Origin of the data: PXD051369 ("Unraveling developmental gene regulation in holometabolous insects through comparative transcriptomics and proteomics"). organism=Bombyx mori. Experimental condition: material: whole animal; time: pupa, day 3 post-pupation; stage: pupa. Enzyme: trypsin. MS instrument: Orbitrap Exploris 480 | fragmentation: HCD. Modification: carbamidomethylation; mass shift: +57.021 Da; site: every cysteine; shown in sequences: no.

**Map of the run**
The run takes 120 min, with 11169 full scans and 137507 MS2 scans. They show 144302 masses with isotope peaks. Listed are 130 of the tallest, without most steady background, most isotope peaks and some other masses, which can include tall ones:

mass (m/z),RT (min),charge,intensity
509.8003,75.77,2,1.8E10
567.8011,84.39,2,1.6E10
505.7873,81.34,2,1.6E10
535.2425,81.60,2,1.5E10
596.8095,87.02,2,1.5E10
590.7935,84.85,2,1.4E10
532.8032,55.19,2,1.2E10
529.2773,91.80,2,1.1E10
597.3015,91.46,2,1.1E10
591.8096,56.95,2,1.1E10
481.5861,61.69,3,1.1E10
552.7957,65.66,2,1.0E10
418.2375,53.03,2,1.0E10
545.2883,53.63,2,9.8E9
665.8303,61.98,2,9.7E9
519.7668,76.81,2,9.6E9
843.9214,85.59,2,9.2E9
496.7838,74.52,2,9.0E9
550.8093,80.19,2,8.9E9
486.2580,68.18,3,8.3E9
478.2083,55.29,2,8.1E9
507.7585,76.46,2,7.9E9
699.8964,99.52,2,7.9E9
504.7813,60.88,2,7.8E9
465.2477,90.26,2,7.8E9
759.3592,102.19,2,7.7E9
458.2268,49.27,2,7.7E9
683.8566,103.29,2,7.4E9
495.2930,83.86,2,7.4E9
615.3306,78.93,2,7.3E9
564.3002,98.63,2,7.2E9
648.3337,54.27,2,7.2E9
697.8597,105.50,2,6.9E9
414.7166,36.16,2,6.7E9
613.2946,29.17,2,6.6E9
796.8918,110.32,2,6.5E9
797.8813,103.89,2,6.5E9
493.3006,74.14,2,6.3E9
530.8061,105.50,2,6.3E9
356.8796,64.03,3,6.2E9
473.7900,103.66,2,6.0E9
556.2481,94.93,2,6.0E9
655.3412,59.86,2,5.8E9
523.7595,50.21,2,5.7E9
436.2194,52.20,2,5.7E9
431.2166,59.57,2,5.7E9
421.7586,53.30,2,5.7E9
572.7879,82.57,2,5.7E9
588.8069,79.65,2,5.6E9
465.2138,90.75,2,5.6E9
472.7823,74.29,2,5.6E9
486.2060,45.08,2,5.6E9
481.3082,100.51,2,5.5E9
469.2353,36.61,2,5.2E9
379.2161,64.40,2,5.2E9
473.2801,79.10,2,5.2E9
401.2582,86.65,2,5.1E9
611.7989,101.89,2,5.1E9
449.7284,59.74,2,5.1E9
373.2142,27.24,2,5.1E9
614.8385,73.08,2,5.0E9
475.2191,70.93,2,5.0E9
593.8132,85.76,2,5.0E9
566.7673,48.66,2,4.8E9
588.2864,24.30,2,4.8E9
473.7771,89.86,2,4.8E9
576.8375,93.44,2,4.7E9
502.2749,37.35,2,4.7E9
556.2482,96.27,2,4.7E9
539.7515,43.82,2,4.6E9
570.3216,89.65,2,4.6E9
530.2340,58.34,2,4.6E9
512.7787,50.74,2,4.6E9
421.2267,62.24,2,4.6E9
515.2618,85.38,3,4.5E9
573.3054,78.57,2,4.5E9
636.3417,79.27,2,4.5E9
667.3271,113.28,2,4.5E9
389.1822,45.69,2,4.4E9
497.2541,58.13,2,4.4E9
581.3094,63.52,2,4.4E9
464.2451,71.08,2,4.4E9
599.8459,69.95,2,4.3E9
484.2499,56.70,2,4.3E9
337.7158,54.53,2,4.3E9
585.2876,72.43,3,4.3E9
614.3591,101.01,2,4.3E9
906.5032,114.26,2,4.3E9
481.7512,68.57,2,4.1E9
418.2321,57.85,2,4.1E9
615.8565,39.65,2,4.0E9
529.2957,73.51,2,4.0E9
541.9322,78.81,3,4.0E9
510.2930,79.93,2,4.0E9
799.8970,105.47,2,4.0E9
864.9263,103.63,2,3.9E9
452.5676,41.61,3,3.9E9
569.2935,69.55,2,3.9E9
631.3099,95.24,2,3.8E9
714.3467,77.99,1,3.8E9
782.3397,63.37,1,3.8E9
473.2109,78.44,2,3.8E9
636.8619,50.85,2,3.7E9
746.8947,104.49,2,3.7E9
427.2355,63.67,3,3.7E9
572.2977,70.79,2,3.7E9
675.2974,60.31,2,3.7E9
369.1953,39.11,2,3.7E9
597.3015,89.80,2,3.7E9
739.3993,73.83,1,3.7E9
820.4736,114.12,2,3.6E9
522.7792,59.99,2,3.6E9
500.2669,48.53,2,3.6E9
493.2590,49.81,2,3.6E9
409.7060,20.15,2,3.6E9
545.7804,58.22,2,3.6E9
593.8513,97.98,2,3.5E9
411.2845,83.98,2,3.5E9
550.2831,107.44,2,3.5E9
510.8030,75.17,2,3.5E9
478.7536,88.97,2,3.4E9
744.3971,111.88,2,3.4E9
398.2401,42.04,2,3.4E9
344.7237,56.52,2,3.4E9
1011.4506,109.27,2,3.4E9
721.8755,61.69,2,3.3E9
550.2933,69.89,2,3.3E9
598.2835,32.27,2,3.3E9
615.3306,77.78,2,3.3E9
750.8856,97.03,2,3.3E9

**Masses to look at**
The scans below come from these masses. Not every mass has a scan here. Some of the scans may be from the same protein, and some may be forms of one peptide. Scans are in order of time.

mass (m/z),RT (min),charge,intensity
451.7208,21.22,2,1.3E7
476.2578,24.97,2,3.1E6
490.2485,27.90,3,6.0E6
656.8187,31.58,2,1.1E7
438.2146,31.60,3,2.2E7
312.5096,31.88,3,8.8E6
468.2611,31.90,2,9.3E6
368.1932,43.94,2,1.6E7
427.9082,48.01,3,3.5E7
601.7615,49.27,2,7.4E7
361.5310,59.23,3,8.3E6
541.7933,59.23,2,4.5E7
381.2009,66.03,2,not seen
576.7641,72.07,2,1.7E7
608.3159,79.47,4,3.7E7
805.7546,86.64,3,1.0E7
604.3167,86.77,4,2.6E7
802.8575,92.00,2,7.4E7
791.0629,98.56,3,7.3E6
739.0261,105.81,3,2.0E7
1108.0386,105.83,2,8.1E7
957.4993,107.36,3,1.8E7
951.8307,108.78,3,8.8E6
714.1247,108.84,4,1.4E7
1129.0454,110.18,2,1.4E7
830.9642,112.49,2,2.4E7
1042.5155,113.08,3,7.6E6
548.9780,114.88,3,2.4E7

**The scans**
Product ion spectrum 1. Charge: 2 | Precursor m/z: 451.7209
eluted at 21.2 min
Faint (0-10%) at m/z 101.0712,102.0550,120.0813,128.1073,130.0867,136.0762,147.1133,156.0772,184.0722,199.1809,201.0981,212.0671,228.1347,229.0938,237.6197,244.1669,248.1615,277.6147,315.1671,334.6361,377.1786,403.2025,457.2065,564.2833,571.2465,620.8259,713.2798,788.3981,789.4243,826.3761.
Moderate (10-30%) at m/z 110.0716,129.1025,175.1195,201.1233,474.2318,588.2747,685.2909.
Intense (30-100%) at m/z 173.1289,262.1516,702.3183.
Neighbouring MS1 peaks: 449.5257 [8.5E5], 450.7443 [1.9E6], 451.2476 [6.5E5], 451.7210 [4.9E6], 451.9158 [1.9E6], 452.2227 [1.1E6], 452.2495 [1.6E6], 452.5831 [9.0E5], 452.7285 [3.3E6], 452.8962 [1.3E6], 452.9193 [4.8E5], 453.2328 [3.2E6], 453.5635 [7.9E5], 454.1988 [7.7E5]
Candidate: SINNPDSR, probability 99%
From: ATP-citrate synthase (A0A8R2R5N8)
What each peak is:
m/z 173.1289: a2
m/z 175.1195: y1
m/z 201.0981: internal NN-CO
m/z 201.1233: b2
m/z 228.1347: internal IN
m/z 229.0938: internal NN
m/z 237.6197: y4^2+
m/z 262.1516: y2
m/z 315.1671: b3
m/z 377.1786: y3
m/z 457.2065: y4-NH3
m/z 474.2318: y4
m/z 571.2465: y5-NH3
m/z 588.2747: y5
m/z 685.2909: y6-NH3
m/z 702.3183: y6

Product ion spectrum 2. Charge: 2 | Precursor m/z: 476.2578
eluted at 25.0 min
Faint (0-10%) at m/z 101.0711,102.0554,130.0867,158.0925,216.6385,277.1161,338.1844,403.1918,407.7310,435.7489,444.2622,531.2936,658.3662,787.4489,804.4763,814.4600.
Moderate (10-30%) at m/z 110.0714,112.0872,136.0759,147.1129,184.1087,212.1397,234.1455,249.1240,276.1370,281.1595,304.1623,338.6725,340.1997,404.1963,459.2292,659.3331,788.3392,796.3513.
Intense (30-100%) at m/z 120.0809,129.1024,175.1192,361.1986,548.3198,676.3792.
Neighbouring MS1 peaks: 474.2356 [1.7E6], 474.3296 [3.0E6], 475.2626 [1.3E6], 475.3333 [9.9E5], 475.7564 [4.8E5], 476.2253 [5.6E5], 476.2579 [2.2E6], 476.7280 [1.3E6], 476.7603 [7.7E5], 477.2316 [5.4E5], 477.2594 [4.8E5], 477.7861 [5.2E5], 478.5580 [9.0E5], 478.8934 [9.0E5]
Candidate: M(ox)KQPLYR, probability 99%
From: ATP-citrate synthase (A0A8R2R5N8)
What each peak is:
m/z 101.0711: immonium Q
m/z 112.0872: immonium R-NH3
m/z 136.0759: immonium Y
m/z 158.0925: y1-NH3
m/z 175.1192: y1
m/z 212.1397: b2-CH4SO
m/z 276.1370: b2
m/z 338.1844: y2
m/z 340.1997: b3-CH4SO
m/z 404.1963: b3
m/z 444.2622: prec-CH4SO^2+
m/z 531.2936: y4-NH3
m/z 548.3198: y4
m/z 676.3792: y5
m/z 787.4489: y6-NH3
m/z 804.4763: y6

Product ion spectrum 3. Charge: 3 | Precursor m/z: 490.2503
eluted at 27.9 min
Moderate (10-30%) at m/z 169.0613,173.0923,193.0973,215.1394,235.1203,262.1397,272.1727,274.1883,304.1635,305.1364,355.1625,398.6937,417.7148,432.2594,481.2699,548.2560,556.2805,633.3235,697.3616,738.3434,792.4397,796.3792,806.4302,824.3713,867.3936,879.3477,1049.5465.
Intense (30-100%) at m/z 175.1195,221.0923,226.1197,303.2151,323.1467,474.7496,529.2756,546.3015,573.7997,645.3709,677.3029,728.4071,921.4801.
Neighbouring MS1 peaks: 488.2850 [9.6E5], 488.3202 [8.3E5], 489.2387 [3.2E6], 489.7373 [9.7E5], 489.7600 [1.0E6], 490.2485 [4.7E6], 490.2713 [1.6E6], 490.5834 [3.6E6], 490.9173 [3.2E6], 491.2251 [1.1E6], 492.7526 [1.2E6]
Candidate: GQHPQEFVNEKR, probability 99%
From: ATP-citrate synthase (A0A8R2R5N8)
What each peak is:
m/z 169.0613: b2-NH3
m/z 175.1195: y1
m/z 226.1197: internal PQ
m/z 235.1203: internal HP
m/z 303.2151: y2
m/z 305.1364: b3-H2O
m/z 323.1467: b3
m/z 355.1625: internal PQE
m/z 432.2594: y3
m/z 529.2756: y4-NH3
m/z 546.3015: y4
m/z 548.2560: b5
m/z 573.7997: y9^2+
m/z 633.3235: y10-H2O^2+
m/z 645.3709: y5
m/z 677.3029: b6
m/z 697.3616: y11-H2O^2+
m/z 792.4397: y6
m/z 796.3792: a7
m/z 824.3713: b7
m/z 921.4801: y7
m/z 1049.5465: y8

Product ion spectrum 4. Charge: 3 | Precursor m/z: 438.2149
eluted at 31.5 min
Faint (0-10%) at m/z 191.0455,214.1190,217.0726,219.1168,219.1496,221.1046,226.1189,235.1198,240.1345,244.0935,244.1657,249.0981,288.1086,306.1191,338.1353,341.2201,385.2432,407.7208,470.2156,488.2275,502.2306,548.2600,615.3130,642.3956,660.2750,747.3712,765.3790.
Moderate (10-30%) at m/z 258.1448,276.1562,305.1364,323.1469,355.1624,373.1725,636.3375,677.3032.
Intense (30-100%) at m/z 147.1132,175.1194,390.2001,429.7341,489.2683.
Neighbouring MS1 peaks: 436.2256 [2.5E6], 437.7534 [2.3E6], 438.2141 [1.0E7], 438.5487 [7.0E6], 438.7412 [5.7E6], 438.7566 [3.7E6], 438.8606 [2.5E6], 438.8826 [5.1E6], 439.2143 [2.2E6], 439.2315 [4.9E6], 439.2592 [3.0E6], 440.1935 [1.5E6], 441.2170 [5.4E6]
Compared with scan 3, this peptide measures about 156.11 Da lighter. Shared peaks include that scan's b3, b5 and b6. Shifted by that mass: that scan's y2 to 147.1132 (y1 here), y3 to 276.1562 (y2 here), y4 to 390.2001 (y3 here), y5 to 489.2683 (y4 here), y6 to 636.3375 (y5 here).
Candidate: GQHPQEFVNEK, probability 99%
From: ATP-citrate synthase (A0A8R2R5N8)
What each peak is:
m/z 147.1132: y1
m/z 214.1190: internal VN
m/z 226.1189: internal PQ
m/z 235.1198: internal HP
m/z 244.0935: internal NE
m/z 258.1448: y2-H2O
m/z 276.1562: y2
m/z 305.1364: b3-H2O
m/z 306.1191: b3-NH3
m/z 323.1469: b3
m/z 355.1624: internal PQE
m/z 373.1725: y3-NH3
m/z 390.2001: y3
m/z 489.2683: y4
m/z 502.2306: internal PQEF
m/z 548.2600: b5
m/z 636.3375: y5
m/z 660.2750: b6-NH3
m/z 677.3032: b6
m/z 747.3712: y6-H2O
m/z 765.3790: y6

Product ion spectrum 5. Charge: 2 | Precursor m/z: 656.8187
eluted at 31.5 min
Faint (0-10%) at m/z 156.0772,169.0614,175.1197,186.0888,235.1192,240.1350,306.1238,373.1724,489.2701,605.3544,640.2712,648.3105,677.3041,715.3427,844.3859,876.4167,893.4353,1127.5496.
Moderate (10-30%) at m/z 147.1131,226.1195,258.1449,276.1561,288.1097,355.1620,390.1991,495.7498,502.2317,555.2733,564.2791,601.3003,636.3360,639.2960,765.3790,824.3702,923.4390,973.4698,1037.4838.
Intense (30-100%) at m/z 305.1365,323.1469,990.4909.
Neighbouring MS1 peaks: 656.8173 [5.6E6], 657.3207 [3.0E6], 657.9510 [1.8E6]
Same neutral mass as scan 4, in a different charge state and at about the same time. The peaks in common include that scan's b3, b6, y1, y2, y3, y4, y5 and y6.
Candidate: GQHPQEFVNEK, probability 99%
From: ATP-citrate synthase (A0A8R2R5N8)
What each peak is:
m/z 147.1131: y1
m/z 169.0614: b2-NH3
m/z 186.0888: b2
m/z 226.1195: internal PQ
m/z 235.1192: internal HP
m/z 258.1449: y2-H2O
m/z 276.1561: y2
m/z 305.1365: b3-H2O
m/z 306.1238: b3-NH3
m/z 323.1469: b3
m/z 355.1620: internal PQE
m/z 373.1724: y3-NH3
m/z 390.1991: y3
m/z 489.2701: y4
m/z 495.7498: y8^2+
m/z 502.2317: internal PQEF
m/z 555.2733: y9-H2O^2+
m/z 564.2791: y9^2+
m/z 601.3003: internal PQEFV
m/z 636.3360: y5
m/z 648.3105: prec-NH3^2+
m/z 677.3041: b6
m/z 715.3427: internal PQEFVN
m/z 765.3790: y6
m/z 824.3702: b7
m/z 876.4167: y7-NH3
m/z 893.4353: y7
m/z 923.4390: b8
m/z 973.4698: y8-NH3
m/z 990.4909: y8
m/z 1037.4838: b9
m/z 1127.5496: y9

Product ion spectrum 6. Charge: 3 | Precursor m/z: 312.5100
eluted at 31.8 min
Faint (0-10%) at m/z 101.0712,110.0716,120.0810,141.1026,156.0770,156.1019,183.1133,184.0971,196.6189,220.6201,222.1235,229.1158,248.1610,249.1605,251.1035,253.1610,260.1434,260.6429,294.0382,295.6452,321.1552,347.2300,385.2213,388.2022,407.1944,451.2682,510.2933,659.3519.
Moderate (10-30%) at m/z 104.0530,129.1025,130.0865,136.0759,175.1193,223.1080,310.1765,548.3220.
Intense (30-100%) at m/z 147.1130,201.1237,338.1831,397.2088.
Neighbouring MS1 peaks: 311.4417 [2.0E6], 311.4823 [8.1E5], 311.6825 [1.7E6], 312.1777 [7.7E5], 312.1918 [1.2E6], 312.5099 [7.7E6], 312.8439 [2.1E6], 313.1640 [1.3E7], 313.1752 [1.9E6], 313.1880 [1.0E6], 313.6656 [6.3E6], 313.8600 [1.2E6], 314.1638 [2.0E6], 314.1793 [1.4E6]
Against scan 2, the neutral mass is about 15.99 Da lighter. Shared peaks include that scan's y1, y2 and y4. Shifted by that mass: that scan's b2 to 260.1434, b3 to 388.2022.
Candidate: MKQPLYR, probability 99%
From: ATP-citrate synthase (A0A8R2R5N8)
What each peak is:
m/z 101.0712: immonium Q
m/z 104.0530: immonium M
m/z 136.0759: immonium Y
m/z 175.1193: y1
m/z 260.1434: b2
m/z 321.1552: y2-NH3
m/z 338.1831: y2
m/z 388.2022: b3
m/z 451.2682: y3
m/z 548.3220: y4
m/z 659.3519: y5-NH3

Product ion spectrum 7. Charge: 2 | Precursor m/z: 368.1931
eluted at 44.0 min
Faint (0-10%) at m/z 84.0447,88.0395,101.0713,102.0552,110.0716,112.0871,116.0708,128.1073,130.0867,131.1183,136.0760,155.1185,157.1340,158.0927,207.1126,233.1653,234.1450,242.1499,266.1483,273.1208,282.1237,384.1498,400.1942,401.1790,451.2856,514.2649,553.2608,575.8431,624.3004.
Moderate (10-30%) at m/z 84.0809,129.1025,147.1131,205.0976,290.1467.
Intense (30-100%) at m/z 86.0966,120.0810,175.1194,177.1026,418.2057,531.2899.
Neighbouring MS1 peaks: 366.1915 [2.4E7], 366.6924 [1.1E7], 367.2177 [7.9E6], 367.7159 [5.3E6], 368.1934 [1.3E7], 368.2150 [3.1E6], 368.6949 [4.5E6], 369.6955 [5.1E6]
Candidate: FGGALDR, probability 60%; something else, probability 40%
From: ATP-citrate synthase (A0A8R2R5N8), if the peptide is right
What each peak is:
m/z 86.0966: immonium L/I
m/z 88.0395: immonium D
m/z 112.0871: immonium R-NH3
m/z 120.0810: immonium F
m/z 158.0927: y1-NH3
m/z 175.1194: y1
m/z 177.1026: a2
m/z 205.0976: b2
m/z 242.1499: internal GAL
m/z 266.1483: y5^2+
m/z 273.1208: y2-NH3
m/z 290.1467: y2
m/z 514.2649: y5-NH3
m/z 531.2899: y5

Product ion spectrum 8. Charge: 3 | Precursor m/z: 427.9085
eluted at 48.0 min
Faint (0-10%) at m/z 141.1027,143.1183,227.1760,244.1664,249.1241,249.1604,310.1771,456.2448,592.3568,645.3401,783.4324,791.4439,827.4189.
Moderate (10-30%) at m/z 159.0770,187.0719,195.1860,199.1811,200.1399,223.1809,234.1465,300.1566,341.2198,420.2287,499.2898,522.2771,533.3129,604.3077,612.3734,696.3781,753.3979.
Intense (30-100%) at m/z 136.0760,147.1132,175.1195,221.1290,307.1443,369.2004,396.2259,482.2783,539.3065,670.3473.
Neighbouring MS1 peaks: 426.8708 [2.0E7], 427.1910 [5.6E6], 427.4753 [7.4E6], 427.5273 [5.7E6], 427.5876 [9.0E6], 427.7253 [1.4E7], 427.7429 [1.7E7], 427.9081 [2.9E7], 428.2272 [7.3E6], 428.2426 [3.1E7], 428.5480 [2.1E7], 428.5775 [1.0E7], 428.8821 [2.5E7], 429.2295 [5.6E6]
Candidate: AKGELIMGIGHR, probability 99%
From: ATP-citrate synthase (A0A8R2R5N8)
What each peak is:
m/z 175.1195: y1
m/z 200.1399: b2
m/z 300.1566: internal GEL
m/z 369.2004: y3
m/z 499.2898: b5
m/z 522.2771: y5-NH3
m/z 539.3065: y5
m/z 612.3734: b6
m/z 670.3473: y6
m/z 783.4324: y7
Another precursor seems to contribute: TGYLICK [z=2] - y1 147.1132, b2 159.0770, y2 307.1443, y3 420.2287, y4 533.3129, y5 696.3781, y6 753.3979

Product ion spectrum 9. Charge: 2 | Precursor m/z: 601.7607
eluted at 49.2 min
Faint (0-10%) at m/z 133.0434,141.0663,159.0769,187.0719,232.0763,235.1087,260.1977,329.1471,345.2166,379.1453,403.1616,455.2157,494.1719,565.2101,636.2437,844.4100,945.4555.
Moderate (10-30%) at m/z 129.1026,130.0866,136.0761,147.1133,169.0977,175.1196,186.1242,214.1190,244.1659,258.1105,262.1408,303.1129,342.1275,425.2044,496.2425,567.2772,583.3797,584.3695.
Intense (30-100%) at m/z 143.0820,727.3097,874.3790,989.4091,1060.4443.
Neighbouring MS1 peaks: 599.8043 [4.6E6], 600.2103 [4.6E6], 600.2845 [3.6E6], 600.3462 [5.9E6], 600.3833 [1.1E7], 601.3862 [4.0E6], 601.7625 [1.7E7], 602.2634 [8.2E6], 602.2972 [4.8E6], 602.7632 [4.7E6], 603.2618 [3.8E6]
Candidate: AAADFCAAYDK, probability 99%
From: ATP-citrate synthase (A0A8R2R5N8)
What each peak is:
m/z 129.1026: y1-H2O
m/z 130.0866: y1-NH3
m/z 133.0434: immonium C(cam)
m/z 136.0761: immonium Y
m/z 143.0820: b2
m/z 147.1133: y1
m/z 159.0769: internal AD-CO
m/z 186.1242: a3
m/z 187.0719: internal AD
m/z 214.1190: b3
m/z 232.0763: internal CA
m/z 235.1087: internal AY
m/z 258.1105: internal AAD
m/z 262.1408: y2
m/z 303.1129: internal CAA
m/z 329.1471: b4
m/z 379.1453: internal FCA
m/z 425.2044: y3
m/z 494.1719: internal ADFC
m/z 496.2425: y4
m/z 567.2772: y5
m/z 636.2437: b6
m/z 727.3097: y6
m/z 874.3790: y7
m/z 989.4091: y8
m/z 1060.4443: y9

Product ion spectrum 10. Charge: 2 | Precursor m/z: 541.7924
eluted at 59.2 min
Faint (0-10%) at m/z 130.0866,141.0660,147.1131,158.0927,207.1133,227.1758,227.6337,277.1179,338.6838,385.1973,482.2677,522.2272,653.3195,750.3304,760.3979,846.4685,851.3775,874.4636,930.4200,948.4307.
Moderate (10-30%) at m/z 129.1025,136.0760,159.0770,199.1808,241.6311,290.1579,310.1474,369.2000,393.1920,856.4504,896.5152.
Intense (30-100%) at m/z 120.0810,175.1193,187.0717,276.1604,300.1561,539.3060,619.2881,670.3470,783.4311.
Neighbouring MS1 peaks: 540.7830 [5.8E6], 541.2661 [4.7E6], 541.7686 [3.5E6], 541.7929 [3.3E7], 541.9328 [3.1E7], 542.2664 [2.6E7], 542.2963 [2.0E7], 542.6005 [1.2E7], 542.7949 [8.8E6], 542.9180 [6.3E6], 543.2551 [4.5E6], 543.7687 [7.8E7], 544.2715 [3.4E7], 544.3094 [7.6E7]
Relative to scan 8, this peptide measures about 199.13 Da lighter. Recurring here: scan 8's y1, y3, y5, y6 and y7. Shifted by that mass: that scan's b5 to 300.1561 (b3 here).
Candidate: GELIMGIGHR, probability 99%
From: ATP-citrate synthase (A0A8R2R5N8)
What each peak is:
m/z 158.0927: y1-NH3
m/z 159.0770: a2
m/z 175.1193: y1
m/z 187.0717: b2
m/z 199.1808: internal LI-CO
m/z 227.1758: internal LI
m/z 300.1561: b3
m/z 369.2000: y3
m/z 539.3060: y5
m/z 653.3195: y6-NH3
m/z 670.3470: y6
m/z 783.4311: y7
m/z 896.5152: y8
Another precursor seems to contribute: MPRPPPPTMPESMR [z=3] - y3 393.1920, y5 619.2881, y6 750.3304, y7 851.3775, b8 874.4636, y8 948.4307

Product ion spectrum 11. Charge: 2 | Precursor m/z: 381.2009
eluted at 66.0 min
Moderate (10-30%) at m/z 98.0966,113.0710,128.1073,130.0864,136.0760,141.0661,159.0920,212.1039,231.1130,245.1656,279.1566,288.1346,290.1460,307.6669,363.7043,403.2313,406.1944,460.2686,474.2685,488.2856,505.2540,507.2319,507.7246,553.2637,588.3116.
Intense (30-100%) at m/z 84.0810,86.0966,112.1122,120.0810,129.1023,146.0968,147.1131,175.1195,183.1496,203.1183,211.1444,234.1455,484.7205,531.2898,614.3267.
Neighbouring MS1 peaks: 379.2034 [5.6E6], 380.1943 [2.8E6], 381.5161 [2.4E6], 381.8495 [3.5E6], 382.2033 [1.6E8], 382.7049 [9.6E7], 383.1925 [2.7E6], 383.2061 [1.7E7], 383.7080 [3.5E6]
Candidate: (+26)-FGGALDR, probability 70%; something else, probability 30%
From: ATP-citrate synthase (A0A8R2R5N8), if the peptide is right
What each peak is:
m/z 86.0966: immonium L/I
m/z 120.0810: immonium F
m/z 146.0968: a1
m/z 175.1195: y1
m/z 203.1183: a2
m/z 231.1130: b2
m/z 288.1346: b3
m/z 290.1460: y2
m/z 403.2313: y3
m/z 474.2685: y4
m/z 531.2898: y5
m/z 588.3116: y6

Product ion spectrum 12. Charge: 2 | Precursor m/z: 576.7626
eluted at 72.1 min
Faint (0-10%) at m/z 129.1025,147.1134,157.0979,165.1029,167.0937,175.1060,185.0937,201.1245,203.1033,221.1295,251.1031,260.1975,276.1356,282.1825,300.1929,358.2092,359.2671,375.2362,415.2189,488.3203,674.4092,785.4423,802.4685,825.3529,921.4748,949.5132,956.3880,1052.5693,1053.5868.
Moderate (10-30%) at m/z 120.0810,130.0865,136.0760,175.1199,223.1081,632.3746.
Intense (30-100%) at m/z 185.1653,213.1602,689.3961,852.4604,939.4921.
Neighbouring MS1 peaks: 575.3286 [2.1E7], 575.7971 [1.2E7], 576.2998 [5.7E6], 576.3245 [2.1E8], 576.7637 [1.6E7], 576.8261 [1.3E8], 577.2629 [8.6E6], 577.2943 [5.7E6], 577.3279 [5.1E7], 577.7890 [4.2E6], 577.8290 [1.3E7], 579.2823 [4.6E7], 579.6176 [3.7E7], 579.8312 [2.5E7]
Candidate: VPMDYDWAR, probability 90%
From: ATP-citrate synthase (A0A8R2R5N8)
What each peak is:
m/z 136.0760: immonium Y
m/z 175.1199: y1
m/z 825.3529: y6
m/z 956.3880: y7

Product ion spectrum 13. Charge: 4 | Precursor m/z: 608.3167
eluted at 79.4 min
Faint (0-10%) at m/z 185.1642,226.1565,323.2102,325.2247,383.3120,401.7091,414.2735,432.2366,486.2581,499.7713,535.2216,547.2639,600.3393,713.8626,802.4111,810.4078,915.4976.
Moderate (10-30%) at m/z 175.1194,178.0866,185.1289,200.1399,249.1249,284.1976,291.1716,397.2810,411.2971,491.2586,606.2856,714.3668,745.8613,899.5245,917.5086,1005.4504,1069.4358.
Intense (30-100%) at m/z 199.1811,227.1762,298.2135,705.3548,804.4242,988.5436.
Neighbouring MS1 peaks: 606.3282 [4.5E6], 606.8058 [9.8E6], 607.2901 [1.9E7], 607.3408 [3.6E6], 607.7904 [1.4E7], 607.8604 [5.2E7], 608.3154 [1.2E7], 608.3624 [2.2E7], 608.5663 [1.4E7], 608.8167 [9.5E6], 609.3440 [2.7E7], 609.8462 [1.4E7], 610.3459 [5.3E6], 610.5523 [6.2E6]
Candidate: IIVKEEVEPPKVPM(ox)DYDWAR, probability 90%
From: ATP-citrate synthase (A0A8R2R5N8)
What each peak is:
m/z 175.1194: y1
m/z 199.1811: a2
m/z 227.1762: b2
m/z 323.2102: internal PPK
m/z 325.2247: internal PKV
m/z 432.2366: y3
m/z 486.2581: internal VKEE
m/z 535.2216: y8^2+
m/z 547.2639: y4
m/z 713.8626: y12-CH4SO^2+
m/z 714.3668: y12-CH4SO^2+ isotope
m/z 745.8613: y12^2+
m/z 1005.4504: y8-CH4SO
m/z 1069.4358: y8
Another precursor seems to contribute: IIALVVDSSAAR [z=2] - b3 298.2135, b4 411.2971, y5 491.2586, y6 606.2856, y7 705.3548, y8 804.4242, y9 917.5086, y10 988.5436

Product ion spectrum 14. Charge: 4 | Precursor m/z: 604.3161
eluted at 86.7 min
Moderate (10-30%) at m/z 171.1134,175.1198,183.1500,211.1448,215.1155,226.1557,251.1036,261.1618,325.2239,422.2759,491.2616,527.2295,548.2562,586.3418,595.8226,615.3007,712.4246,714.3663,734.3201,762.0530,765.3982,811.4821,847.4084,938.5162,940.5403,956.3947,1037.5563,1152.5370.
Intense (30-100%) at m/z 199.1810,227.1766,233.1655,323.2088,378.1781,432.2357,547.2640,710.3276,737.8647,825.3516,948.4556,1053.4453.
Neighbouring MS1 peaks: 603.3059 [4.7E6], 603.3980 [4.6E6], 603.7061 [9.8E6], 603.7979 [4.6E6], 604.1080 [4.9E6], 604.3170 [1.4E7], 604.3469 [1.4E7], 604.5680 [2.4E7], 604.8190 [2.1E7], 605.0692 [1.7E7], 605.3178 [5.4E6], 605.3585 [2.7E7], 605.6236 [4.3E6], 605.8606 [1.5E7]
Against scan 13, this peptide measures about 16.00 Da lighter. Recurring here: that scan's b2, y1, y3 and y4. Shifted by that mass, divided by the ion's charge: that scan's y8 to 1053.4453, y8^2+ to 527.2295, y12^2+ to 737.8647.
Candidate: IIVKEEVEPPKVPMDYDWAR, probability 99%
From: ATP-citrate synthase (A0A8R2R5N8)
What each peak is:
m/z 175.1198: y1
m/z 199.1810: a2
m/z 226.1557: internal PK
m/z 227.1766: b2
m/z 323.2088: internal PPK
m/z 325.2239: internal PKV
m/z 422.2759: internal PPKV
m/z 432.2357: y3
m/z 527.2295: y8^2+
m/z 547.2640: y4
m/z 710.3276: y5
m/z 712.4246: b6
m/z 737.8647: y12^2+
m/z 825.3516: y6
m/z 940.5403: b8
m/z 956.3947: y7
m/z 1053.4453: y8

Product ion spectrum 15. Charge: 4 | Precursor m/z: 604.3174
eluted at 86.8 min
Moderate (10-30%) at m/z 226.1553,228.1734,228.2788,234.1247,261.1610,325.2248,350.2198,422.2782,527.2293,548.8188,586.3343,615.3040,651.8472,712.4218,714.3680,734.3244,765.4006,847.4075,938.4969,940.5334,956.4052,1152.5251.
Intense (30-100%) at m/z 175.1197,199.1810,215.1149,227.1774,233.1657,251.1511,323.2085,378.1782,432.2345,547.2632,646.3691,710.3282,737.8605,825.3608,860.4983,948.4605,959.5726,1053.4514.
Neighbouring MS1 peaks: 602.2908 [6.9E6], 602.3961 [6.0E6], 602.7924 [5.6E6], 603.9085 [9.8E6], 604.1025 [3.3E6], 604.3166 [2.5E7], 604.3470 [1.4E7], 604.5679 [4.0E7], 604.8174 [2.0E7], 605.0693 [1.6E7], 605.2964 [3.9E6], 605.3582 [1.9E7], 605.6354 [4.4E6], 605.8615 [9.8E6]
Same precursor as scan 14 and at about the same time. Shared peaks include that scan's y3, y4, y5, y6, y7, y8, y8^2+ and y12^2+.
Candidate: IIVKEEVEPPKVPMDYDWAR, probability 99%
From: ATP-citrate synthase (A0A8R2R5N8)
What each peak is:
m/z 175.1197: y1
m/z 199.1810: a2
m/z 226.1553: internal PK
m/z 227.1774: b2
m/z 228.1734: internal VK
m/z 323.2085: internal PPK
m/z 325.2248: internal PKV
m/z 422.2782: internal PPKV
m/z 432.2345: y3
m/z 527.2293: y8^2+
m/z 547.2632: y4
m/z 710.3282: y5
m/z 712.4218: b6
m/z 737.8605: y12^2+
m/z 825.3608: y6
m/z 940.5334: b8
m/z 956.4052: y7
m/z 1053.4514: y8
m/z 1152.5251: y9

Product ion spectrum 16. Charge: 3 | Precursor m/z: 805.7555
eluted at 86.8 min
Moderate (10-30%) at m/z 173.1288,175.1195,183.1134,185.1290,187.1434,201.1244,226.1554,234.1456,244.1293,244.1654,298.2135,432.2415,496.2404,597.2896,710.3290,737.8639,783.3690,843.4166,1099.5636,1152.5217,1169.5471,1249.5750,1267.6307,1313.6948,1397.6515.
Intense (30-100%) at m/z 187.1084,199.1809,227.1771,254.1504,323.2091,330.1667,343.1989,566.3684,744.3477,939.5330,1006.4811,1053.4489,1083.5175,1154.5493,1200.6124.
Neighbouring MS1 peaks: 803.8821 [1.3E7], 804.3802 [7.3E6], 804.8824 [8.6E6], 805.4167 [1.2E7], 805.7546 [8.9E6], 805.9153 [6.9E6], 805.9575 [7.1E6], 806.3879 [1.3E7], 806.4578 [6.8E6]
Candidate: IIVKEEVEPPKVPMDYDWAR at M+1, probability 90%
From: ATP-citrate synthase (A0A8R2R5N8)
What each peak is:
m/z 175.1195: y1
m/z 199.1809: a2
m/z 227.1771: b2
m/z 323.2091: internal PPK
m/z 432.2415: y3
m/z 710.3290: y5
m/z 737.8639: y12^2+
m/z 843.4166: y14-NH3^2+
m/z 1053.4489: y8
m/z 1152.5217: y9

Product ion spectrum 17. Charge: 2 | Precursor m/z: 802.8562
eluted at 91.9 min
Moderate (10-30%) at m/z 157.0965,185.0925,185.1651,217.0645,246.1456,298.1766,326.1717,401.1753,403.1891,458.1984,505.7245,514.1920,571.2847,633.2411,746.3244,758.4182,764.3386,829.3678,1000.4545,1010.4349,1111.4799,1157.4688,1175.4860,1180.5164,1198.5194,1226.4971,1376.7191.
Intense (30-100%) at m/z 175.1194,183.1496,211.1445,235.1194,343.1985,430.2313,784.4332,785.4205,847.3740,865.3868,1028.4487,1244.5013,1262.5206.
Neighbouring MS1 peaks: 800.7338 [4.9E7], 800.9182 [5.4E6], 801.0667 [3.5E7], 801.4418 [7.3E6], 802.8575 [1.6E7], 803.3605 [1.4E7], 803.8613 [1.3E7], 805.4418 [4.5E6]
Candidate: HPWDDITYM(ox)SPLN, probability 99%
From: ATP-citrate synthase (A0A8R2R5N8)
What each peak is:
m/z 157.0965: internal SP-CO
m/z 183.1496: internal PL-CO
m/z 185.0925: internal SP
m/z 211.1445: internal PL
m/z 235.1194: b2
m/z 246.1456: y2
m/z 298.1766: internal SPL
m/z 326.1717: y3-NH3
m/z 343.1985: y3
m/z 403.1891: b3-H2O
m/z 430.2313: y4
m/z 505.7245: b8-H2O^2+
m/z 514.1920: internal PWDD
m/z 633.2411: b5-H2O
m/z 746.3244: b6-H2O
m/z 764.3386: b6
m/z 847.3740: b7-H2O
m/z 865.3868: b7
m/z 1000.4545: a8
m/z 1010.4349: b8-H2O
m/z 1028.4487: b8
m/z 1157.4688: b9-H2O
m/z 1175.4860: b9
m/z 1198.5194: b10-CH4SO
m/z 1244.5013: b10-H2O
m/z 1262.5206: b10

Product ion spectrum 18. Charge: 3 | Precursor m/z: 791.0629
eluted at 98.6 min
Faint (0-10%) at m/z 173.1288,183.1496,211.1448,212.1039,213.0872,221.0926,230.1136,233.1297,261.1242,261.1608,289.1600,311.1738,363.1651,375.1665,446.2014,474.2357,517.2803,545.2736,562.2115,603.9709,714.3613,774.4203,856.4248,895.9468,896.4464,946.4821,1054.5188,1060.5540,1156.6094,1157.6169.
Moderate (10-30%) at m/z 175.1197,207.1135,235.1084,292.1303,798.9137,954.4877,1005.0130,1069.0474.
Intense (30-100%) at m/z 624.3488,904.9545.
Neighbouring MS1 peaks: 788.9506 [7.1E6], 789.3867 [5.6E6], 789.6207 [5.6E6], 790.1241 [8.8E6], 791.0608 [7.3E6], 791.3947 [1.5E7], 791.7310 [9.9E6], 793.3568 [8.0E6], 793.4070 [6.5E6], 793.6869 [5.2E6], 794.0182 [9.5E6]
Candidate: AYGATVPDSFDGLGAAVGEVYRR, probability 90%
From: ATP-citrate synthase (A0A8R2R5N8)
What each peak is:
m/z 175.1197: y1
m/z 207.1135: a2
m/z 212.1039: internal GAT-H2O
m/z 213.0872: internal PD
m/z 221.0926: internal YG
m/z 230.1136: internal GAT
m/z 235.1084: b2
m/z 292.1303: b3
m/z 363.1651: b4
m/z 446.2014: b5-H2O
m/z 545.2736: b6-H2O
m/z 624.3488: y12^2+
m/z 798.9137: y15^2+
m/z 856.4248: y16^2+
m/z 895.9468: y17-H2O^2+
m/z 896.4464: y17-NH3^2+
m/z 904.9545: y17^2+
m/z 954.4877: y18^2+
m/z 1005.0130: y19^2+
m/z 1060.5540: y10-NH3
m/z 1069.0474: y21^2+

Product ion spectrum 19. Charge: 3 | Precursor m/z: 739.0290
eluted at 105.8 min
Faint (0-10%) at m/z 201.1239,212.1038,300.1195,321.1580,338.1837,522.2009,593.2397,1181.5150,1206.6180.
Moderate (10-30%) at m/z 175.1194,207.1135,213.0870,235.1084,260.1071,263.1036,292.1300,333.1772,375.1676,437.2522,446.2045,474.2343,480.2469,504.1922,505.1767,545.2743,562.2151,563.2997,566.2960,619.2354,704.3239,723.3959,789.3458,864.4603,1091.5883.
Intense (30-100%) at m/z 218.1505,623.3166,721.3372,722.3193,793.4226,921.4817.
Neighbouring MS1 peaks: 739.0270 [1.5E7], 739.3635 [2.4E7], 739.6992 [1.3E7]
Relative to scan 18, this peptide measures about 156.10 Da lighter. Recurring here: that scan's b2, b3 and y1.
Candidate: AYGATVPDSFDGLGAAVGEVYR, probability 99%
From: ATP-citrate synthase (A0A8R2R5N8)
What each peak is:
m/z 175.1194: y1
m/z 201.1239: internal TV
m/z 207.1135: a2
m/z 213.0870: internal PD
m/z 235.1084: b2
m/z 263.1036: internal FD
m/z 292.1300: b3
m/z 300.1195: internal PDS
m/z 321.1580: y2-NH3
m/z 338.1837: y2
m/z 437.2522: y3
m/z 446.2045: b5-H2O
m/z 545.2743: b6-H2O
m/z 562.2151: internal PDSFD
m/z 566.2960: y4
m/z 619.2354: internal PDSFDG
m/z 623.3166: y5
m/z 793.4226: y7
m/z 864.4603: y8
m/z 921.4817: y9
m/z 1091.5883: y11
m/z 1181.5150: b12
m/z 1206.6180: y12

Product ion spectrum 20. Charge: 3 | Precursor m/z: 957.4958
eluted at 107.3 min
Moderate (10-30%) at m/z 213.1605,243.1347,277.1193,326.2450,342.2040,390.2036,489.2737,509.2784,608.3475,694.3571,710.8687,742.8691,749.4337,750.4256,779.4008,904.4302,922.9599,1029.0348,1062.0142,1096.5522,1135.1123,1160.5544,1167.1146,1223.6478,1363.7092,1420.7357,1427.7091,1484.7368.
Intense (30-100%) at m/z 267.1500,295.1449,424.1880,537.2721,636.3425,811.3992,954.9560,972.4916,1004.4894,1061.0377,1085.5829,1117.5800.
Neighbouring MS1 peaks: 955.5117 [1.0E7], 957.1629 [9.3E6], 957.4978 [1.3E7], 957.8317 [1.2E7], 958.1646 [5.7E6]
Candidate: FFELVLIVTADHGPAVSGAHNTM(ox)VTAR at M+1, probability 99%
From: ATP-citrate synthase (A0A8R2R5N8)
What each peak is:
m/z 213.1605: internal LV
m/z 243.1347: internal EL
m/z 267.1500: a2
m/z 277.1193: internal FE
m/z 295.1449: b2
m/z 326.2450: internal LVL
m/z 342.2040: internal ELV
m/z 390.2036: internal FEL
m/z 424.1880: b3
m/z 489.2737: internal FELV
m/z 509.2784: a4
m/z 537.2721: b4
m/z 608.3475: a5
m/z 636.3425: b5
m/z 694.3571: y6
m/z 710.8687: y15-CH4SO^2+
m/z 742.8691: y15^2+
m/z 779.4008: y16-CH4SO^2+
m/z 811.3992: y16^2+
m/z 904.4302: y18^2+
m/z 922.9599: y19-CH4SO^2+
m/z 954.9560: y19^2+
m/z 972.4916: y20-CH4SO^2+
m/z 1004.4894: y20^2+
m/z 1029.0348: y21-CH4SO^2+
m/z 1061.0377: y21^2+
m/z 1096.5522: y11-CH4SO
m/z 1117.5800: y22^2+
m/z 1135.1123: y23-CH4SO^2+
m/z 1160.5544: y11
m/z 1167.1146: y23^2+
m/z 1223.6478: y24^2+
m/z 1363.7092: y14-CH4SO
m/z 1420.7357: y15-CH4SO
m/z 1427.7091: y14
m/z 1484.7368: y15

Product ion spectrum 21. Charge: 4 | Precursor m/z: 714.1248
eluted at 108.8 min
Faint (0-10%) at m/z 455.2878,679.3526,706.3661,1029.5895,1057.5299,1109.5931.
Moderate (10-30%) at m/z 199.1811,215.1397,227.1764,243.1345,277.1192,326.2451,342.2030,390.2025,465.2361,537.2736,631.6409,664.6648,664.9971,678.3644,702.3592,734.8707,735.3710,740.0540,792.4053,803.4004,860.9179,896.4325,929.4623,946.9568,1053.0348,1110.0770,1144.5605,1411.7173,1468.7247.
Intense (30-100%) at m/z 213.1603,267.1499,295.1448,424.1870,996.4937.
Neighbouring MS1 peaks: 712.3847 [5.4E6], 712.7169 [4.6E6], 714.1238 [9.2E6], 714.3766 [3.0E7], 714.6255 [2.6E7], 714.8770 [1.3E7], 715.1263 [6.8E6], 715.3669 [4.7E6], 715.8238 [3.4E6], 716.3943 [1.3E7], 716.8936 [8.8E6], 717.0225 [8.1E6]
Candidate: FFELVLIVTADHGPAVSGAHNTMVTAR, probability 99%
From: ATP-citrate synthase (A0A8R2R5N8)
What each peak is:
m/z 199.1811: internal LI-CO
m/z 213.1603: internal LV
m/z 215.1397: internal EL-CO
m/z 227.1764: internal LI
m/z 243.1345: internal EL
m/z 267.1499: a2
m/z 277.1192: internal FE
m/z 295.1448: b2
m/z 326.2451: internal LVL
m/z 342.2030: internal ELV
m/z 390.2025: internal FEL
m/z 424.1870: b3
m/z 455.2878: internal ELVL
m/z 465.2361: y8^2+
m/z 537.2736: b4
m/z 631.6409: y19^3+
m/z 664.6648: y20^3+
m/z 664.9971: y20^3+ isotope
m/z 678.3644: y6
m/z 702.3592: y21^3+
m/z 706.3661: y14^2+
m/z 734.8707: y15^2+
m/z 735.3710: y15^2+ isotope
m/z 740.0540: y22^3+
m/z 792.4053: y7
m/z 803.4004: y16^2+
m/z 860.9179: y17^2+
m/z 896.4325: y18^2+
m/z 929.4623: y8
m/z 946.9568: y19^2+
m/z 996.4937: y20^2+
m/z 1053.0348: y21^2+
m/z 1057.5299: y10
m/z 1144.5605: y11
m/z 1411.7173: y14
m/z 1468.7247: y15

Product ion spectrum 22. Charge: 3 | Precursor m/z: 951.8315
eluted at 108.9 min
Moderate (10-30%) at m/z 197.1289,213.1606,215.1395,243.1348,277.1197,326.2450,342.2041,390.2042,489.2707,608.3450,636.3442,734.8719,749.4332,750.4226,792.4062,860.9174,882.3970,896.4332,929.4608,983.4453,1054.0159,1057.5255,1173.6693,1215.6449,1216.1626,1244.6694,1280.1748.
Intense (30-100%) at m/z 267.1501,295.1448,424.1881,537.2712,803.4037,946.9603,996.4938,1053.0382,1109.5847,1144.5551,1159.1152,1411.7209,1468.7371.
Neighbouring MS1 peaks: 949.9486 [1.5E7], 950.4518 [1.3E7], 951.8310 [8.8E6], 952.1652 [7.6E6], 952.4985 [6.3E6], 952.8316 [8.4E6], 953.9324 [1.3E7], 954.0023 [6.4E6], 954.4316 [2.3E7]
The same neutral mass as scan 21, in a different charge state and at about the same time. Shared peaks include scan 21's y15, y15^2+, y16^2+, y17^2+, y18^2+, y19^2+, y20^2+ and y21^2+.
Candidate: FFELVLIVTADHGPAVSGAHNTMVTAR, probability 99%
From: ATP-citrate synthase (A0A8R2R5N8)
What each peak is:
m/z 213.1606: internal LV
m/z 215.1395: internal EL-CO
m/z 243.1348: internal EL
m/z 267.1501: a2
m/z 277.1197: internal FE
m/z 295.1448: b2
m/z 326.2450: internal LVL
m/z 342.2041: internal ELV
m/z 390.2042: internal FEL
m/z 424.1881: b3
m/z 489.2707: internal FELV
m/z 537.2712: b4
m/z 608.3450: a5
m/z 636.3442: b5
m/z 734.8719: y15^2+
m/z 749.4332: b6
m/z 792.4062: y7
m/z 803.4037: y16^2+
m/z 860.9174: y17^2+
m/z 896.4332: y18^2+
m/z 929.4608: y8
m/z 946.9603: y19^2+
m/z 996.4938: y20^2+
m/z 1053.0382: y21^2+
m/z 1057.5255: y10
m/z 1109.5847: y22^2+
m/z 1144.5551: y11
m/z 1159.1152: y23^2+
m/z 1215.6449: y24^2+
m/z 1280.1748: y25^2+
m/z 1411.7209: y14
m/z 1468.7371: y15

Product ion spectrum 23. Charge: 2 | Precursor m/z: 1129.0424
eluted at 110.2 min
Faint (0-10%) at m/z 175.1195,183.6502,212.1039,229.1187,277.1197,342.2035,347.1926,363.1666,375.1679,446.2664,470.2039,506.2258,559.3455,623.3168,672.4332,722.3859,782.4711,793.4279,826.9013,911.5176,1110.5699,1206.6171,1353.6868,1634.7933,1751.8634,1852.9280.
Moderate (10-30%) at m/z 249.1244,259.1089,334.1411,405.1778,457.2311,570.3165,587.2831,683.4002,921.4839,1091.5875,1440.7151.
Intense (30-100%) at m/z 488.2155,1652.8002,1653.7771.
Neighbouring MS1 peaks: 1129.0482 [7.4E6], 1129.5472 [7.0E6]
Compared with scan 19, the neutral mass is about 42.01 Da heavier. Recurring here: that scan's y1, y5, y7, y9, y11 and y12. Moved by the same mass: scan 19's b2 to 277.1197, b3 to 334.1411.
Candidate: (ac)-AYGATVPDSFDGLGAAVGEVYR, probability 85%; something else, probability 15%
From: ATP-citrate synthase (A0A8R2R5N8)
What each peak is:
m/z 175.1195: y1
m/z 229.1187: internal EV
m/z 249.1244: a2
m/z 259.1089: b2-H2O
m/z 277.1197: b2
m/z 334.1411: b3
m/z 405.1778: b4
m/z 488.2155: b5-H2O
m/z 506.2258: b5
m/z 587.2831: b6-H2O
m/z 623.3168: y5
m/z 722.3859: y6
m/z 793.4279: y7
m/z 826.9013: y16^2+
m/z 921.4839: y9
m/z 1091.5875: y11
m/z 1206.6171: y12
m/z 1353.6868: y13
m/z 1440.7151: y14
m/z 1652.8002: y16
m/z 1751.8634: y17
m/z 1852.9280: y18

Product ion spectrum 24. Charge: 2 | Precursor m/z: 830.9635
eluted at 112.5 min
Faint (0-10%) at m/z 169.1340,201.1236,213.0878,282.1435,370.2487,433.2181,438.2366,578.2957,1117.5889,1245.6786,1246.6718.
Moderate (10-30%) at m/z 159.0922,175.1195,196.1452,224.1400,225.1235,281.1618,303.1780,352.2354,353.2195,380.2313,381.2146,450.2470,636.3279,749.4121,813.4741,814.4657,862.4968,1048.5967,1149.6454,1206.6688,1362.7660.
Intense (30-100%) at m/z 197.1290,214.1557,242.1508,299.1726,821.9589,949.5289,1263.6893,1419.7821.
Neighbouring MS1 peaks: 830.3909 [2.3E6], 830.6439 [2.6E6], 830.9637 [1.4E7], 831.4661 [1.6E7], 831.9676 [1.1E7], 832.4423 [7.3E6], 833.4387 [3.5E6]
Candidate: QLGVGGTVSLLWFQR, probability 99%
From: ATP-citrate synthase (A0A8R2R5N8)
What each peak is:
m/z 159.0922: immonium W
m/z 175.1195: y1
m/z 201.1236: internal TV
m/z 214.1557: a2
m/z 224.1400: b2-H2O
m/z 225.1235: b2-NH3
m/z 242.1508: b2
m/z 281.1618: b3-H2O
m/z 282.1435: b3-NH3
m/z 299.1726: b3
m/z 303.1780: y2
m/z 380.2313: b4-H2O
m/z 381.2146: b4-NH3
m/z 433.2181: y3-NH3
m/z 438.2366: b5-NH3
m/z 450.2470: y3
m/z 636.3279: y4
m/z 749.4121: y5
m/z 821.9589: prec-H2O^2+
m/z 862.4968: y6
m/z 949.5289: y7
m/z 1048.5967: y8
m/z 1149.6454: y9
m/z 1206.6688: y10
m/z 1245.6786: y11-H2O
m/z 1246.6718: y11-NH3
m/z 1263.6893: y11
m/z 1362.7660: y12
m/z 1419.7821: y13

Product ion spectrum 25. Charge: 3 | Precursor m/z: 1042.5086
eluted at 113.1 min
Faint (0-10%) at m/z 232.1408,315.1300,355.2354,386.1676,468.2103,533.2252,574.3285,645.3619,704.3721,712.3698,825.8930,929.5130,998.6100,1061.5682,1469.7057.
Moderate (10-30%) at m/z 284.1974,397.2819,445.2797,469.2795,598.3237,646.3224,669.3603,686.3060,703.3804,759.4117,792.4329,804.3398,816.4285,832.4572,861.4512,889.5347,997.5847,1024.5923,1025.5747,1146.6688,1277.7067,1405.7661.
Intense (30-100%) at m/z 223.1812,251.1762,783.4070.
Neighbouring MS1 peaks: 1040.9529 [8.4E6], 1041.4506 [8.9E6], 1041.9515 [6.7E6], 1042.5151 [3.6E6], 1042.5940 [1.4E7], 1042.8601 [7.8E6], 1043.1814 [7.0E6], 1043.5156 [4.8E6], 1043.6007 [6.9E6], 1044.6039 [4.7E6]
Candidate: HCQLFTQDEGNNYIQMGSINALFVLGR, probability 90%
From: ATP-citrate synthase (A0A8R2R5N8)
What each peak is:
m/z 232.1408: y2
m/z 574.3285: y5-NH3
m/z 686.3060: b5
m/z 703.3804: y13^2+
m/z 804.3398: b13^2+
m/z 832.4572: y15-H2O^2+
m/z 889.5347: y8
m/z 1146.6688: y11
m/z 1277.7067: y12
m/z 1405.7661: y13

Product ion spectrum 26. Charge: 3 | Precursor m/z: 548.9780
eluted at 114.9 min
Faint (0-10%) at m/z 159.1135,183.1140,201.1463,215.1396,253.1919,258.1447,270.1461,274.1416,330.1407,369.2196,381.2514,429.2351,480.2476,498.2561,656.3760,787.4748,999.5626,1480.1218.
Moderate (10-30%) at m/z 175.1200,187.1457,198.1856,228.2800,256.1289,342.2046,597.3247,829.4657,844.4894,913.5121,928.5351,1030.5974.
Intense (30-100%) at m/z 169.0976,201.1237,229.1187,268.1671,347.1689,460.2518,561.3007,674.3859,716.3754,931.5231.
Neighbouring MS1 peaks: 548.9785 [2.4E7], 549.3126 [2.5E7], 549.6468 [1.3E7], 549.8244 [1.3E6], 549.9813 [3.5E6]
Candidate: DLISSVVSGLLTIGDR, probability 99%
From: ATP-citrate synthase (A0A8R2R5N8)
What each peak is:
m/z 175.1200: y1
m/z 187.1457: internal LT-CO
m/z 201.1237: a2
m/z 215.1396: internal LT
m/z 229.1187: b2
m/z 256.1289: internal SSV-H2O
m/z 258.1447: internal SGL
m/z 274.1416: internal SSV
m/z 330.1407: y3-NH3
m/z 342.2046: b3
m/z 347.1689: y3
m/z 429.2351: b4
m/z 460.2518: y4
m/z 498.2561: b5-H2O
m/z 561.3007: y5
m/z 597.3247: b6-H2O
m/z 656.3760: y6-H2O
m/z 674.3859: y6
m/z 787.4748: y7
m/z 844.4894: y8
m/z 913.5121: y9-H2O
m/z 931.5231: y9
m/z 1030.5974: y10

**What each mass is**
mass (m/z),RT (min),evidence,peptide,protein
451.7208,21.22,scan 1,SINNPDSR,ATP-citrate synthase (A0A8R2R5N8)
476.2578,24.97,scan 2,M(ox)KQPLYR,ATP-citrate synthase (A0A8R2R5N8)
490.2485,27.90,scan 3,GQHPQEFVNEKR,ATP-citrate synthase (A0A8R2R5N8)
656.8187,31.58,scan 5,GQHPQEFVNEK,ATP-citrate synthase (A0A8R2R5N8)
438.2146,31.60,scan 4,GQHPQEFVNEK,ATP-citrate synthase (A0A8R2R5N8)
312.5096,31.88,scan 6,MKQPLYR,ATP-citrate synthase (A0A8R2R5N8)
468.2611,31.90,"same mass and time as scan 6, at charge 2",MKQPLYR,ATP-citrate synthase (A0A8R2R5N8)
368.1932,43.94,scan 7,FGGALDR (uncertain),"ATP-citrate synthase (A0A8R2R5N8), if the peptide is right"
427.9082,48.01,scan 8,AKGELIMGIGHR,ATP-citrate synthase (A0A8R2R5N8)
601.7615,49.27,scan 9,AAADFCAAYDK,ATP-citrate synthase (A0A8R2R5N8)
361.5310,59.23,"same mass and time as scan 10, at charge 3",GELIMGIGHR,ATP-citrate synthase (A0A8R2R5N8)
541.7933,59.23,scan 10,GELIMGIGHR,ATP-citrate synthase (A0A8R2R5N8)
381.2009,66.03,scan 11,(+26)-FGGALDR (uncertain),"ATP-citrate synthase (A0A8R2R5N8), if the peptide is right"
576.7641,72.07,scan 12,VPMDYDWAR,ATP-citrate synthase (A0A8R2R5N8)
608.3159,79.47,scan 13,IIVKEEVEPPKVPM(ox)DYDWAR,ATP-citrate synthase (A0A8R2R5N8)
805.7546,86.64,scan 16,IIVKEEVEPPKVPMDYDWAR at M+1,ATP-citrate synthase (A0A8R2R5N8)
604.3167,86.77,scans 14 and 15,IIVKEEVEPPKVPMDYDWAR,ATP-citrate synthase (A0A8R2R5N8)
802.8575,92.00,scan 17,HPWDDITYM(ox)SPLN,ATP-citrate synthase (A0A8R2R5N8)
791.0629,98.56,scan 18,AYGATVPDSFDGLGAAVGEVYRR,ATP-citrate synthase (A0A8R2R5N8)
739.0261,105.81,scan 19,AYGATVPDSFDGLGAAVGEVYR,ATP-citrate synthase (A0A8R2R5N8)
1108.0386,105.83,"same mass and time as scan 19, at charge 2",AYGATVPDSFDGLGAAVGEVYR,ATP-citrate synthase (A0A8R2R5N8)
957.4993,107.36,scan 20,FFELVLIVTADHGPAVSGAHNTM(ox)VTAR at M+1,ATP-citrate synthase (A0A8R2R5N8)
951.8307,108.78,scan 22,FFELVLIVTADHGPAVSGAHNTMVTAR,ATP-citrate synthase (A0A8R2R5N8)
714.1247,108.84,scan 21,FFELVLIVTADHGPAVSGAHNTMVTAR,ATP-citrate synthase (A0A8R2R5N8)
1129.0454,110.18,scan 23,(ac)-AYGATVPDSFDGLGAAVGEVYR,ATP-citrate synthase (A0A8R2R5N8)
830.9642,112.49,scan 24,QLGVGGTVSLLWFQR,ATP-citrate synthase (A0A8R2R5N8)
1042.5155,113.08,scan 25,HCQLFTQDEGNNYIQMGSINALFVLGR,ATP-citrate synthase (A0A8R2R5N8)
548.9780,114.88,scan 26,DLISSVVSGLLTIGDR,ATP-citrate synthase (A0A8R2R5N8)

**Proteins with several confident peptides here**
- Scans 1, 2, 3, 4, 5, 6, 8, 9, 10, 12, 13, 14, 15, 16, 17, 18, 19, 20, 21, 22, 23, 24, 25 and 26: 16 peptides of ATP-citrate synthase (A0A8R2R5N8). These scans cover residues 770-792, 799-818, 855-869, 878-904, 908-923, 931-965, 968-975, 1028-1054 and 1068-1087 of its 1087 residues. Scans 7 and 11 may belong here too.